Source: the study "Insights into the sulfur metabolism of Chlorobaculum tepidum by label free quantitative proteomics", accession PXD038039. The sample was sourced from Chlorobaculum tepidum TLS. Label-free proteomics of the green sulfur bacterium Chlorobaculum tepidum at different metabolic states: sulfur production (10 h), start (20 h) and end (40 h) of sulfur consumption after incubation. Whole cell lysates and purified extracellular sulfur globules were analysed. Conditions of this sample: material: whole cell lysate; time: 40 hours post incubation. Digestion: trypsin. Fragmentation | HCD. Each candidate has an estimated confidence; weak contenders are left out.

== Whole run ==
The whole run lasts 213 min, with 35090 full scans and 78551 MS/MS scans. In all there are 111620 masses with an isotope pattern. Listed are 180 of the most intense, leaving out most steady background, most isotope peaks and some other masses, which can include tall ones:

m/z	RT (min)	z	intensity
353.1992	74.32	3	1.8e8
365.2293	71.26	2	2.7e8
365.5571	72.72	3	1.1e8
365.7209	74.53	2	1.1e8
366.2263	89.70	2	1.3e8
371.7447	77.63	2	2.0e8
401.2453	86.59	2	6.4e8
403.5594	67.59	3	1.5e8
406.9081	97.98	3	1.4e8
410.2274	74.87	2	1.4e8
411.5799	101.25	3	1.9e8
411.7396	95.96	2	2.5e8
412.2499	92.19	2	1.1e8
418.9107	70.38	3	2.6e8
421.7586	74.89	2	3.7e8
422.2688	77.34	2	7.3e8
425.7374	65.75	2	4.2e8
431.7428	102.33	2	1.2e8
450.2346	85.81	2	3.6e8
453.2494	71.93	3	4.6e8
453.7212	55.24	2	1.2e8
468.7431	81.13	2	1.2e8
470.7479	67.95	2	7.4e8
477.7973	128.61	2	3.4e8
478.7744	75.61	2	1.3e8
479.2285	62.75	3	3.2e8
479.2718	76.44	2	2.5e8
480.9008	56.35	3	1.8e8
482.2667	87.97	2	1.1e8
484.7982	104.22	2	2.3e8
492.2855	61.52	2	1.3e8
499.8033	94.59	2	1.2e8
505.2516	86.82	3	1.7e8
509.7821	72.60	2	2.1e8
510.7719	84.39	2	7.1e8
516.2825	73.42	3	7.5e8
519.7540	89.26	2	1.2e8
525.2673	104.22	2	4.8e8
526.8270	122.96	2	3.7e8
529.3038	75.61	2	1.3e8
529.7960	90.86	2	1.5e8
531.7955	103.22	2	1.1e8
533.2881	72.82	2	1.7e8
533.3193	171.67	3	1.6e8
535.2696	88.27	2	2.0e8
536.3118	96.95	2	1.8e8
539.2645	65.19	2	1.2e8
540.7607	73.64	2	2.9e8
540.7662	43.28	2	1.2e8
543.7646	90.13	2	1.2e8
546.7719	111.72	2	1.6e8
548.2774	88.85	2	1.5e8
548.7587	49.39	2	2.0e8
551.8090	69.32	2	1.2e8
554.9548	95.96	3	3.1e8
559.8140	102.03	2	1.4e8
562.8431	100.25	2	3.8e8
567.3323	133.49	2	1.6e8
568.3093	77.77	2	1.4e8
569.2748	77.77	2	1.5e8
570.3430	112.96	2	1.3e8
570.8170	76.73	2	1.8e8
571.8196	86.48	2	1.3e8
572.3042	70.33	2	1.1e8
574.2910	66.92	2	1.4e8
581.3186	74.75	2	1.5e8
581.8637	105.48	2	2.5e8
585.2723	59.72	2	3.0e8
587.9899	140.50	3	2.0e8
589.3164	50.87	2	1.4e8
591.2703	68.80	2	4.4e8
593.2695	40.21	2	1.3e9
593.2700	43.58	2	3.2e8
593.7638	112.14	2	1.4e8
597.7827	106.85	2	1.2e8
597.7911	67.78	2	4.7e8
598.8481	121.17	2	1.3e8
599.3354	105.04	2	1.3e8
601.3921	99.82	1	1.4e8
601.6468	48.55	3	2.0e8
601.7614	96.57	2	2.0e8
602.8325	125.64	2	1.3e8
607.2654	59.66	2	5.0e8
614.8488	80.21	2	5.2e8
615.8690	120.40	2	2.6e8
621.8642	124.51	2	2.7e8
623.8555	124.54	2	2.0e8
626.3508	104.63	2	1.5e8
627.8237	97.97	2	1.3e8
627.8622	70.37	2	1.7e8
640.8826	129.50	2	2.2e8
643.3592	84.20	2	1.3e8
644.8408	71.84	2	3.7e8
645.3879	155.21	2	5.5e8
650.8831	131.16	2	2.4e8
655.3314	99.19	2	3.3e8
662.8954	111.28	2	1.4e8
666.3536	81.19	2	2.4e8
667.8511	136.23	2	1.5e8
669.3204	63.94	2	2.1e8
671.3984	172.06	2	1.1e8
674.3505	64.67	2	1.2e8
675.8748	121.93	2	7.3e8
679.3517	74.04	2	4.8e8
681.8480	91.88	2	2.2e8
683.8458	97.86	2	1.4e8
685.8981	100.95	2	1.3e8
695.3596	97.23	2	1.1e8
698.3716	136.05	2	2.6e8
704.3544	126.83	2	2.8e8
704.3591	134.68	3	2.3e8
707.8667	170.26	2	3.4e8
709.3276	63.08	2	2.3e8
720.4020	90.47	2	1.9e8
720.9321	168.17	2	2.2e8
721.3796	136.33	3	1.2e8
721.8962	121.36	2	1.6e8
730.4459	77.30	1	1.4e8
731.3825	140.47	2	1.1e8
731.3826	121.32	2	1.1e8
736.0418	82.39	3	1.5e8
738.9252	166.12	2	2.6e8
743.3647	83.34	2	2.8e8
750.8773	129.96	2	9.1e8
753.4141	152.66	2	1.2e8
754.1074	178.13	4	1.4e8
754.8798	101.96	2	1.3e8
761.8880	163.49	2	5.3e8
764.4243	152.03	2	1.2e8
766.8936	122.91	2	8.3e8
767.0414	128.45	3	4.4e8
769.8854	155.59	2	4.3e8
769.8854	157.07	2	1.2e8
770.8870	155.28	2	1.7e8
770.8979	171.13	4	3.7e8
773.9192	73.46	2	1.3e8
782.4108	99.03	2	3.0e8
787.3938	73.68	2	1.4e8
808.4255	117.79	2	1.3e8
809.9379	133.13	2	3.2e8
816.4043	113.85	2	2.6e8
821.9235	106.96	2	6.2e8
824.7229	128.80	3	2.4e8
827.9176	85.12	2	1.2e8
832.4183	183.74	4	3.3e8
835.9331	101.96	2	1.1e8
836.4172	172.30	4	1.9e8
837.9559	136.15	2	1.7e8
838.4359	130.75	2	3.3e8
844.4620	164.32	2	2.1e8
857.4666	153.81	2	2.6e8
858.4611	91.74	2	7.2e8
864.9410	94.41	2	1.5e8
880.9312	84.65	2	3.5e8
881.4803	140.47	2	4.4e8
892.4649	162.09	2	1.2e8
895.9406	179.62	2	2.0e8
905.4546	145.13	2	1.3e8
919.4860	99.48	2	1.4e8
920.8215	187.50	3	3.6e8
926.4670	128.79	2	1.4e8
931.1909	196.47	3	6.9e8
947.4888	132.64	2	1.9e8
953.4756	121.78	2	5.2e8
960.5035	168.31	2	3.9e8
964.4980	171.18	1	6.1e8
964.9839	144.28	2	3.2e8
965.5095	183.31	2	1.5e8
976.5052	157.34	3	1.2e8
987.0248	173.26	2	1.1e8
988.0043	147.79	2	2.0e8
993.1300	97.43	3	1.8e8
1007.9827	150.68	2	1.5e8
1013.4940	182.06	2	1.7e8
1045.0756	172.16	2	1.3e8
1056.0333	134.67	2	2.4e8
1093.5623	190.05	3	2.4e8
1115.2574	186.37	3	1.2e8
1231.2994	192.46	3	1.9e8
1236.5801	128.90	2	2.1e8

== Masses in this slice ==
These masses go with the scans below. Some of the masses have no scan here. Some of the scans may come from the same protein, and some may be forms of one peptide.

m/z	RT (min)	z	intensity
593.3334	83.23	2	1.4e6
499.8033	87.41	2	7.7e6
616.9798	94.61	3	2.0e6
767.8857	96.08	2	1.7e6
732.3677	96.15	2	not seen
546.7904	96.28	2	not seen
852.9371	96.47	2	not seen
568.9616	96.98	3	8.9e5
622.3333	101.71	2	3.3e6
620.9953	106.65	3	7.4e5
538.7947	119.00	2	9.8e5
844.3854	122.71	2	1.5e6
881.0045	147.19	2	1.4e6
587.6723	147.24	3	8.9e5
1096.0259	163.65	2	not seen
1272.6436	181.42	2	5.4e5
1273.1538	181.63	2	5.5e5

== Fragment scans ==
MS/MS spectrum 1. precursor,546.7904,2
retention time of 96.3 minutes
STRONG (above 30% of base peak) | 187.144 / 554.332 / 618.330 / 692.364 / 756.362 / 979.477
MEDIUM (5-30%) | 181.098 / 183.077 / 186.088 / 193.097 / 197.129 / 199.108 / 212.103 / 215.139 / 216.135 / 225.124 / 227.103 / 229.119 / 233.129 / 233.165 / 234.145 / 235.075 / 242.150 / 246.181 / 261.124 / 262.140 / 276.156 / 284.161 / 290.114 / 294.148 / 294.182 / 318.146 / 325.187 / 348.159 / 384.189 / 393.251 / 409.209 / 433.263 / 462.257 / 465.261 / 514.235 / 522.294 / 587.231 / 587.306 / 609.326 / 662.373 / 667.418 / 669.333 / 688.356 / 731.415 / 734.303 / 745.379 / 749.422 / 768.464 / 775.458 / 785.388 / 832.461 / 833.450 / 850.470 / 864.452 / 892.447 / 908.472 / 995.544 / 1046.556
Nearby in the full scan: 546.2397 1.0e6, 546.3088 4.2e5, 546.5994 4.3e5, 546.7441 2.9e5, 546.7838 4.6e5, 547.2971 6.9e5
Proposed peptides:
* YPTLPNIM(ox)K [almost certain]
What each peak is: {"a2": 233.129, "b2": 261.124, "y2": 294.148, "y8-CH4SO++": 433.263, "y8++": 465.261, "y5-CH4SO": 554.332, "y5": 618.330, "y6-CH4SO": 667.418, "b6-NH3": 669.333, "y6": 731.415, "y7-CH4SO": 768.464, "y7": 832.461}

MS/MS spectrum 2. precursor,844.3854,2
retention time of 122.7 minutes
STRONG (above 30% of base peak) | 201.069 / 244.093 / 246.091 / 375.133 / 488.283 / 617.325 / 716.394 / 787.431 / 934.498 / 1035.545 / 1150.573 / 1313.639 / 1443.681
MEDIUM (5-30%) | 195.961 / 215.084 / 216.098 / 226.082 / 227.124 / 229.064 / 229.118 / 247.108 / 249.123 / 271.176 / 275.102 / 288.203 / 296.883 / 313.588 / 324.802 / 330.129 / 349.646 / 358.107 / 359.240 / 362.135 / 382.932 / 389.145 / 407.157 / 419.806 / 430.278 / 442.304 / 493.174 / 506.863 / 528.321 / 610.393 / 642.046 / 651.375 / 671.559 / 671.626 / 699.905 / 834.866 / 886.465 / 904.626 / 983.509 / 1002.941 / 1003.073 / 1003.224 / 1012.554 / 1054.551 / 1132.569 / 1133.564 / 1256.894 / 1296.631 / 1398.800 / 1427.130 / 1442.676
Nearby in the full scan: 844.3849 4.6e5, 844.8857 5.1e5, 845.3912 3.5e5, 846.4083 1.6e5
Proposed peptides:
* MNEYDTFAVEEAIR [almost certain]
What each peak is: {"internal-NE-CO": 216.098, "internal-NE-H2O": 226.082, "b2-NH3": 229.064, "internal-VE": 229.118, "internal-NE": 244.093, "b2": 246.091, "internal-TF": 249.123, "y2-NH3": 271.176, "y2": 288.203, "internal-EEA": 330.129, "b3-NH3": 358.107, "y3": 359.240, "b3": 375.133, "internal-NEY-H2O": 389.145, "internal-NEY": 407.157, "y4": 488.283, "y5": 617.325, "y6": 716.394, "y7": 787.431, "y8": 934.498, "y9": 1035.545, "y10-H2O": 1132.569, "y10-H2O isotope": 1133.564, "y10": 1150.573, "y11": 1313.639, "y12": 1442.676, "y12 isotope": 1443.681}

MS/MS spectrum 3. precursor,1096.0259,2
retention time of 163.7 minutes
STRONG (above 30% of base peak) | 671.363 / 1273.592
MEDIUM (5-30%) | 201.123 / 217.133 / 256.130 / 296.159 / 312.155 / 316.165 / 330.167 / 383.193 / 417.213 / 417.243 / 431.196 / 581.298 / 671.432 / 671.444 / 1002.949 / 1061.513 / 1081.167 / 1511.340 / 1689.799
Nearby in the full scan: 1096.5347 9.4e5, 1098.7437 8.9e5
Proposed peptides:
* DLTATPFATPDGFADPAAAWR [highly likely]
What each peak is: {"a2": 201.123, "b3-H2O": 312.155, "internal-PFA": 316.165, "b3": 330.167, "b4-H2O": 383.193, "internal-ATPF": 417.213, "b6-H2O": 581.298, "y6": 671.363, "y10": 1061.513, "y12": 1273.592, "y16": 1689.799}

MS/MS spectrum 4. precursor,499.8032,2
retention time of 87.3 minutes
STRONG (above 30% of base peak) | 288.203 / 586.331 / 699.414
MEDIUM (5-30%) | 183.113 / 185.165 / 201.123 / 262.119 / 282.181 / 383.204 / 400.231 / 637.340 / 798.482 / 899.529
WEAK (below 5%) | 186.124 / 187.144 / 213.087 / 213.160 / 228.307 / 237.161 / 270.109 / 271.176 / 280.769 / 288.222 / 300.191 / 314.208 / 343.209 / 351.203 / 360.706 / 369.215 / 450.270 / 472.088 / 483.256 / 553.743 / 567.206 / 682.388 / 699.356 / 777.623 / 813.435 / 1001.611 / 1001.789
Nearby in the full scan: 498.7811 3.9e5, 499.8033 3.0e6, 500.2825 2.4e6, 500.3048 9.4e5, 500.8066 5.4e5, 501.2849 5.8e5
Proposed peptides:
* VTVLSVGPAR [almost certain]
What each peak is: {"b2-H2O": 183.113, "internal-VL-CO": 185.165, "b2": 201.123, "internal-VL": 213.160, "b3-H2O": 282.181, "b3": 300.191, "internal-TVL": 314.208, "y3": 343.209, "y4-NH3": 383.204, "y4": 400.231, "y9++": 450.270, "y6": 586.331, "y7-NH3": 682.388, "y7": 699.414, "y8": 798.482, "y9": 899.529}

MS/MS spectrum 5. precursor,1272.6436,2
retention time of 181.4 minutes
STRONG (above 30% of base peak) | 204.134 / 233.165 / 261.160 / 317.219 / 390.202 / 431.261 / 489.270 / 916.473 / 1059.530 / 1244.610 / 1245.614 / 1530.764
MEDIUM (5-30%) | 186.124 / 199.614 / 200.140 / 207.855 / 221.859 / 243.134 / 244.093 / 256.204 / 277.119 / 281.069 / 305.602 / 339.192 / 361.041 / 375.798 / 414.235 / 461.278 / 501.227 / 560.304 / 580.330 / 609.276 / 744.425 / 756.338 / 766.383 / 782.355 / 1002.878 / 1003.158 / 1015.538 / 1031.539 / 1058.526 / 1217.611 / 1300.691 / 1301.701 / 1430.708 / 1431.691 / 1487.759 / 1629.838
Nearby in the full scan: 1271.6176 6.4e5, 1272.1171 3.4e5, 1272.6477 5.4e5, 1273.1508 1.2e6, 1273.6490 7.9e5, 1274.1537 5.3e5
Proposed peptides:
* FLEVFIDGHWWVVGDALENIGK [almost certain]
What each peak is: {"y2-H2O": 186.124, "y2": 204.134, "a2": 233.165, "internal-LE": 243.134, "internal-EN": 244.093, "b2": 261.160, "y3": 317.219, "b3": 390.202, "y4-NH3": 414.235, "y4": 431.261, "a4": 461.278, "b4": 489.270, "y5": 560.304, "y7": 744.425, "y9": 916.473, "y10": 1015.538, "b9": 1058.526, "b10": 1244.610, "b10 isotope": 1245.614, "y12": 1300.691, "y12 isotope": 1301.701}

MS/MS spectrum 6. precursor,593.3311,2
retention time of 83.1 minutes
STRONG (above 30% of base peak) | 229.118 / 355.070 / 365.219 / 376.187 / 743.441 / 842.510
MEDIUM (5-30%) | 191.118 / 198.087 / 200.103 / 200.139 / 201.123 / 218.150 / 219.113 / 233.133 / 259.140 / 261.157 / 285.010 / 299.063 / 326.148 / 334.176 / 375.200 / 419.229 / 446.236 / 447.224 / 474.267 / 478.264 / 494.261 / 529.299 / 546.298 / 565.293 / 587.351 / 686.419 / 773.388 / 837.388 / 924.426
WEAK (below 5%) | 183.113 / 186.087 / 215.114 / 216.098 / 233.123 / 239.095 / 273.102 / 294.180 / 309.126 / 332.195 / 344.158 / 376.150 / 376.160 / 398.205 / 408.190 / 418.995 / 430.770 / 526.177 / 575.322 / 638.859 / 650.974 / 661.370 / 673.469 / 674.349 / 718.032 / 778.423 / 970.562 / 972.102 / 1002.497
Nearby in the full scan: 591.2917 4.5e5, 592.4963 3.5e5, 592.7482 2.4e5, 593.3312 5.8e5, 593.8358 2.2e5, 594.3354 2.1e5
Proposed peptides:
* GSAQVGVLVAER [almost certain]
What each peak is: {"b3-H2O": 198.087, "b3": 216.098, "b4-H2O": 326.148, "b4": 344.158, "y3": 375.200, "y4": 474.267, "y5": 587.351, "y6": 686.419, "y7": 743.441, "y8": 842.510, "y9": 970.562}

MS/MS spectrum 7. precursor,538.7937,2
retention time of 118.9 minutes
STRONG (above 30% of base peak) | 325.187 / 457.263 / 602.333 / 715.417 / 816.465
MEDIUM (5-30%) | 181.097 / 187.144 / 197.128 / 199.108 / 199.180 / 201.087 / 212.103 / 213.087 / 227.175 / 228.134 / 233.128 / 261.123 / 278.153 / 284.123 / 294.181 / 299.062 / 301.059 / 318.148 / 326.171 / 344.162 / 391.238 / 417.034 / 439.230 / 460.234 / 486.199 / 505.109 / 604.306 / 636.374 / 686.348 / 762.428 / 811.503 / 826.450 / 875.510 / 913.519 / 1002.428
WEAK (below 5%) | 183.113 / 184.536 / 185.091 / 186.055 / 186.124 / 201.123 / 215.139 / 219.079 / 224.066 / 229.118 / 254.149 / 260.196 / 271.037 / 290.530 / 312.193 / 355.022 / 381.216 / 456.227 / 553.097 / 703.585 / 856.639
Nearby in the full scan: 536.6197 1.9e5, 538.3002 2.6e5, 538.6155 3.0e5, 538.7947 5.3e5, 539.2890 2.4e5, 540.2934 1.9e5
Relative to scan 1, the neutral mass is about 15.99 Da lighter. The peaks in common include scan 1's b2. Moved by the same mass, divided by the ion's charge: that scan's y2 to 278.153, y5 to 602.333, y6 to 715.417, y7 to 816.465, y8++ to 457.263.
Proposed peptides:
* YPTLPNIMK [almost certain]
What each peak is: {"internal-PT-H2O": 181.097, "internal-TL-CO": 187.144, "internal-TL-H2O": 197.128, "internal-PT": 199.108, "internal-PN": 212.103, "internal-TL": 215.139, "internal-NI": 228.134, "a2": 233.128, "b2": 261.123, "y2": 278.153, "internal-PTL-H2O": 294.181, "internal-PTL": 312.193, "internal-LPN": 325.187, "b3-H2O": 344.162, "y3": 391.238, "internal-PNIM": 456.227, "y8++": 457.263, "y5": 602.333, "internal-PTLPNI": 636.374, "b6": 686.348, "y6": 715.417, "y7": 816.465, "y8": 913.519}

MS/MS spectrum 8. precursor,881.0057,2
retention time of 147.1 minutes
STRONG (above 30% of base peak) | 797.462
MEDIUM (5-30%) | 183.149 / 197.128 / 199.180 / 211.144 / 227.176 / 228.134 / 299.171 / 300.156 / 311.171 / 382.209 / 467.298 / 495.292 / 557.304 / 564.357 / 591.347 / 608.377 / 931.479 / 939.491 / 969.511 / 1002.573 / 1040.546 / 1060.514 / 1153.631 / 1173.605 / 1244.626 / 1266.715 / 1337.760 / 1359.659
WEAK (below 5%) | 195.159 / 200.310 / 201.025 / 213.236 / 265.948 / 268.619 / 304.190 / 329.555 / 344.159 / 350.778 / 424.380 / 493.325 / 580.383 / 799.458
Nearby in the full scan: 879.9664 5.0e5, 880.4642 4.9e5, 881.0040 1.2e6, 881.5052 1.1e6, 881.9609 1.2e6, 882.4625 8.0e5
Proposed peptides:
* IPVNALLAGDPQAVLNR [highly likely]
What each peak is: {"a2": 183.149, "internal-PV": 197.128, "internal-LL-CO": 199.180, "b2": 211.144, "internal-LL": 227.176, "internal-LN": 228.134, "internal-NAL": 299.171, "internal-PVN": 311.171, "internal-PVNA": 382.209, "a5": 467.298, "b5": 495.292, "a6": 580.383, "b6-NH3": 591.347, "b6": 608.377, "y7": 797.462, "y9": 969.511, "y10": 1040.546, "y11": 1153.631, "y12": 1266.715, "y13": 1337.760}

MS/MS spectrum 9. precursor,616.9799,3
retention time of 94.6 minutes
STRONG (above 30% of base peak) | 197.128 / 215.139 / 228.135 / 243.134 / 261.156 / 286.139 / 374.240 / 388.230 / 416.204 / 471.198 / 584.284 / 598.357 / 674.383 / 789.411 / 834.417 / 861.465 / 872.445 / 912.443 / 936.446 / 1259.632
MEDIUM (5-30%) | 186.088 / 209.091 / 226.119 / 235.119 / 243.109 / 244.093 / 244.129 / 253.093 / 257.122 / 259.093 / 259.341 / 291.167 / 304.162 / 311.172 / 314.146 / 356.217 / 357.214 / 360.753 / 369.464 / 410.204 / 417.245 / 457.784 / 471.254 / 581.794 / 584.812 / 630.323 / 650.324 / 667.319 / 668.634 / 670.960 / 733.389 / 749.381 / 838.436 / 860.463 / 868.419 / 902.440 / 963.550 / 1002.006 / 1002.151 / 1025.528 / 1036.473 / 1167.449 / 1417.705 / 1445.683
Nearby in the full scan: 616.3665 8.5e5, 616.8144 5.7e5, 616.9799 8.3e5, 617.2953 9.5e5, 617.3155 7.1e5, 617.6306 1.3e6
Proposed peptides:
* LGANAYPHLYGGSSGLKGS [almost certain]
What each peak is: {"y3": 291.167, "b5-NH3": 410.204, "y12++": 581.794, "y13++": 630.323, "y9": 749.381, "y18++": 868.419, "b18++": 872.445, "y10": 912.443, "y11": 1025.528, "y13": 1259.632, "b15": 1445.683}

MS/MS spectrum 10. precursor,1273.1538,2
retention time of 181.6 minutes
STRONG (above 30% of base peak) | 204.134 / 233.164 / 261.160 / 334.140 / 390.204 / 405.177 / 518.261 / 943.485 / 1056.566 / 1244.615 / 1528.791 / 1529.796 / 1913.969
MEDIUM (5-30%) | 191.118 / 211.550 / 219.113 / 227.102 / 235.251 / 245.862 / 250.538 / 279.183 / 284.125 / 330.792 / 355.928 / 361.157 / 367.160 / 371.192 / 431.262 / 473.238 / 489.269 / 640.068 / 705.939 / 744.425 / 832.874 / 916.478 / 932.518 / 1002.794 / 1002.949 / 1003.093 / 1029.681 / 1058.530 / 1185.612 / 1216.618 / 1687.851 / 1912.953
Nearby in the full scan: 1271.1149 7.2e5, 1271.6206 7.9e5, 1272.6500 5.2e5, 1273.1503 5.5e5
Proposed peptides:
* FLEVFIDGHWWVVGDALENIGK picked at isotope +1 [highly likely]
What each peak is: {"y2": 204.134, "a2": 233.164, "b2": 261.160, "internal-VVGD": 371.192, "b3": 390.204, "y4": 431.262, "b4": 489.269, "y7": 744.425, "y9": 916.478, "b9": 1058.530, "a10": 1216.618, "b10": 1244.615}

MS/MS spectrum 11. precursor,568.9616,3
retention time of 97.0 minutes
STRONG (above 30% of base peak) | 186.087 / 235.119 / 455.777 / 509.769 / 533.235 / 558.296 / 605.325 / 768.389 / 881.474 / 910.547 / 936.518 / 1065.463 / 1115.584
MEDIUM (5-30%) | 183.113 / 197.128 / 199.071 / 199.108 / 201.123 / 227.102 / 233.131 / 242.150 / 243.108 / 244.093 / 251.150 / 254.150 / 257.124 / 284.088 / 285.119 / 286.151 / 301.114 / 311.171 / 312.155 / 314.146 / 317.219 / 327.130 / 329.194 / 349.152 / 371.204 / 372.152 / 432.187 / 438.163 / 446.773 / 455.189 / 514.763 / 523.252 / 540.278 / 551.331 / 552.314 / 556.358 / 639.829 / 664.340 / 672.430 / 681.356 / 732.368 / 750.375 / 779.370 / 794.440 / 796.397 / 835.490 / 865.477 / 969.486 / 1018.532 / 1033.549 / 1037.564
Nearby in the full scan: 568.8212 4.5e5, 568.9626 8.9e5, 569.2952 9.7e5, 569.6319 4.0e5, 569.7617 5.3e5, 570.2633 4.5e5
Compared with scan 9, the neutral mass is about 144.05 Da lighter. Moved by the same mass, divided by the ion's charge: that scan's y9 to 605.325 (y7 here), y10 to 768.389 (y8 here), y11 to 881.474 (y9 here), y12++ to 509.769 (y10++ here), y13 to 1115.584 (y11 here).
Proposed peptides:
* LGANAYPHLYGGSSGLK [almost certain]
What each peak is: {"b3": 242.150, "internal-GAN": 243.108, "internal-ANA": 257.124, "internal-GANA": 314.146, "y3": 317.219, "internal-NAY": 349.152, "y10++": 509.769, "y11++": 558.296, "y7": 605.325, "y12++": 639.829, "y14++": 732.368, "y8-H2O": 750.375, "y8": 768.389, "y16++": 796.397, "y9": 881.474, "y10": 1018.532, "y11": 1115.584}

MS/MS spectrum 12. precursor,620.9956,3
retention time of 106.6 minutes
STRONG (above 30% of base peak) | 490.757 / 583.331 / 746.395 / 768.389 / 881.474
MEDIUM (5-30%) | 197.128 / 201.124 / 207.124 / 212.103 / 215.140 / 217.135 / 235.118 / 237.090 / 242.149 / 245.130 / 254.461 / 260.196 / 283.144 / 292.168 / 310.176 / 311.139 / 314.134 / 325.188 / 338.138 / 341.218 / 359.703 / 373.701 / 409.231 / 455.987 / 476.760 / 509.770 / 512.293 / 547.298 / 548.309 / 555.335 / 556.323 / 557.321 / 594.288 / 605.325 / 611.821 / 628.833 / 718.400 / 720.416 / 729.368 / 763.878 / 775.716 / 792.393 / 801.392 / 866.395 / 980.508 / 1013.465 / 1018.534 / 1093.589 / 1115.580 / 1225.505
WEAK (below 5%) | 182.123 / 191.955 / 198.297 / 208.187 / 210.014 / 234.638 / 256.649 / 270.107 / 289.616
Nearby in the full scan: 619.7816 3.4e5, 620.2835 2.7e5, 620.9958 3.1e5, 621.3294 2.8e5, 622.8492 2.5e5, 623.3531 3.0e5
Compared with scan 11, this peptide measures about 156.10 Da heavier. The peaks in common include scan 11's y7, y8, y9, y10, y10++ and y11.
Proposed peptides:
* RLGANAYPHLYGGSSGLK [almost certain]
What each peak is: {"internal-PH-CO": 207.124, "internal-PH": 235.118, "internal-LGA": 242.149, "b5++": 256.649, "y2": 260.196, "b6++": 292.168, "b7++": 373.701, "b9++": 490.757, "y10++": 509.770, "b5": 512.293, "b10++": 547.298, "y6": 548.309, "a6": 555.335, "b6": 583.331, "y7": 605.325, "b11++": 628.833, "a7": 718.400, "b14++": 729.368, "b7": 746.395, "b15-H2O++": 763.878, "y8": 768.389, "b16-H2O++": 792.393, "b16++": 801.392, "y9": 881.474, "b9": 980.508, "y10": 1018.534, "b10": 1093.589, "y11": 1115.580}

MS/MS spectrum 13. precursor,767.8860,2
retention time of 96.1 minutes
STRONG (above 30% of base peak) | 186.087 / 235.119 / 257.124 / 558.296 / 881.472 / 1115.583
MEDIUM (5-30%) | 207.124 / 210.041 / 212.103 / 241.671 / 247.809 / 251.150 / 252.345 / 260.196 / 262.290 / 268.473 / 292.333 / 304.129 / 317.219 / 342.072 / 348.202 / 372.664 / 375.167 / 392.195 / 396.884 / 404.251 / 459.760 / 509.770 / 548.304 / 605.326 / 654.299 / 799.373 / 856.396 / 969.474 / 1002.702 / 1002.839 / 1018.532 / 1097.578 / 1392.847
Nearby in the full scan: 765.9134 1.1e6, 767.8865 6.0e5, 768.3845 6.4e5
Against scan 11, the neutral mass is about 170.11 Da lighter. Recurring here: scan 11's y3, y7, y9, y10, y10++, y11 and y11++.
Proposed peptides:
* ANAYPHLYGGSSGLK [almost certain]
What each peak is: {"b2": 186.087, "internal-PH-CO": 207.124, "internal-PH": 235.119, "internal-HL": 251.150, "b3": 257.124, "y2": 260.196, "y3": 317.219, "internal-PHL": 348.202, "y4": 404.251, "y10++": 509.770, "y6": 548.304, "y11++": 558.296, "y7": 605.326, "b6": 654.299, "y9": 881.472, "y10": 1018.532, "y11-H2O": 1097.578, "y11": 1115.583}

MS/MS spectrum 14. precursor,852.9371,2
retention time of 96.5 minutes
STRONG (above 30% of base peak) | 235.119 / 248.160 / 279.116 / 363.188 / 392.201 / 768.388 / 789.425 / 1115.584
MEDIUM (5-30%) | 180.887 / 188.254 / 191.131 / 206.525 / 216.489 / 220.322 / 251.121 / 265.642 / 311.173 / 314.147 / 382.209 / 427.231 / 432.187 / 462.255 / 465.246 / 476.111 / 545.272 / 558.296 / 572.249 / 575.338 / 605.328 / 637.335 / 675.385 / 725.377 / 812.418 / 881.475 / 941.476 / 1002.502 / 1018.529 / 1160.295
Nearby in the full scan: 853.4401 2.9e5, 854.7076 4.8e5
The same neutral mass as scan 11, at another charge. Shared peaks include that scan's y7, y8, y9, y10, y11 and y11++.
Proposed peptides:
* LGANAYPHLYGGSSGLK [highly likely]
What each peak is: {"internal-GANA": 314.147, "b5": 427.231, "y11++": 558.296, "y7": 605.328, "y8": 768.388, "y9": 881.475, "y10": 1018.529, "y11": 1115.584}

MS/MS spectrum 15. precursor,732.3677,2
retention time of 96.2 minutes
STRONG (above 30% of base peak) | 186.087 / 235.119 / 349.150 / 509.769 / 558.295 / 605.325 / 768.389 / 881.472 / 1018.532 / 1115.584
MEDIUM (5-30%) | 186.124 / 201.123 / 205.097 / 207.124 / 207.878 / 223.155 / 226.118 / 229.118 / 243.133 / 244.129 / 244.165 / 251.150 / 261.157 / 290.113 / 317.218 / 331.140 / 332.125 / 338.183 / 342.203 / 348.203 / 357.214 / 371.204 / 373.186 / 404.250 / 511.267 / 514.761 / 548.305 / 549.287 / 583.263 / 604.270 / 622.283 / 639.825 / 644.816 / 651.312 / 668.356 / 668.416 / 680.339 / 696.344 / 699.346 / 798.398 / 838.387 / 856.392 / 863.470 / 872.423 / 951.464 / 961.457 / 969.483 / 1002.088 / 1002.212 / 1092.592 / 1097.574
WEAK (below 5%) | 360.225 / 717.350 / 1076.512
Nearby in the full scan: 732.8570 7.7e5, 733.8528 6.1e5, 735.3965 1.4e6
Against scan 13, the neutral mass is about 71.04 Da lighter. Shared peaks include that scan's y4, y6, y7, y9, y10, y10++, y11 and y11++. Shifted by that mass: scan 13's b3 to 186.087 (b2 here), b6 to 583.263 (b5 here).
Proposed peptides:
* NAYPHLYGGSSGLK [almost certain]
What each peak is: {"b2": 186.087, "internal-PH-CO": 207.124, "internal-HL-CO": 223.155, "internal-PH": 235.119, "internal-HL": 251.150, "y3": 317.218, "b3-H2O": 331.140, "b3-NH3": 332.125, "internal-PHL": 348.203, "b3": 349.150, "y4": 404.250, "y10++": 509.769, "internal-YPHL": 511.267, "y6": 548.305, "y11-H2O++": 549.287, "y11++": 558.295, "b5": 583.263, "y7": 605.325, "y12++": 639.825, "a6": 668.356, "b6": 696.344, "y8": 768.389, "y9-H2O": 863.470, "y9": 881.472, "y10": 1018.532, "y11-H2O": 1097.574, "y11": 1115.584}

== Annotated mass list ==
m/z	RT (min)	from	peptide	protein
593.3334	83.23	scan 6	GSAQVGVLVAER	etfB
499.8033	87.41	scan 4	VTVLSVGPAR	etfB
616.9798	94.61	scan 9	LGANAYPHLYGGSSGLKGS	csmE
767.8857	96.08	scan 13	ANAYPHLYGGSSGLK	csmE
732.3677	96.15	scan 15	NAYPHLYGGSSGLK	csmE
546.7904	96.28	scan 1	YPTLPNIM(ox)K	etfB
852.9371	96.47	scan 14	LGANAYPHLYGGSSGLK	csmE
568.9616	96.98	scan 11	LGANAYPHLYGGSSGLK	csmE
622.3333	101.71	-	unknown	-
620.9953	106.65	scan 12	RLGANAYPHLYGGSSGLK	csmE
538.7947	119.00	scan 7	YPTLPNIMK	etfB
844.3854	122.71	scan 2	MNEYDTFAVEEAIR	etfB
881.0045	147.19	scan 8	IPVNALLAGDPQAVLNR	menC
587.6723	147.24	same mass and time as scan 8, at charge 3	IPVNALLAGDPQAVLNR	menC
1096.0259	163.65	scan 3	DLTATPFATPDGFADPAAAWR	menC
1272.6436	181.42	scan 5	FLEVFIDGHWWVVGDALENIGK	csmE
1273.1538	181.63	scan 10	FLEVFIDGHWWVVGDALENIGK picked at isotope +1	csmE

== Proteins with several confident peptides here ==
- Scans 1, 2, 4, 6 and 7: 4 peptides of Electron transfer flavoprotein subunit beta (etfB, Q8KAL4). These scans cover residues 35-48, 59-68, 126-137 and 189-197 of its 263 residues.
- Scans 3 and 8: 2 peptides of o-succinylbenzoate synthase (menC, Q8KBE1). These scans cover residues 128-144 and 325-345 of its 363 residues.
- Scans 5, 9, 10, 11, 12, 13, 14 and 15: 6 peptides of Chlorosome protein E (csmE, Q46386). These scans cover residues 18-39 and 43-62 of its 82 residues.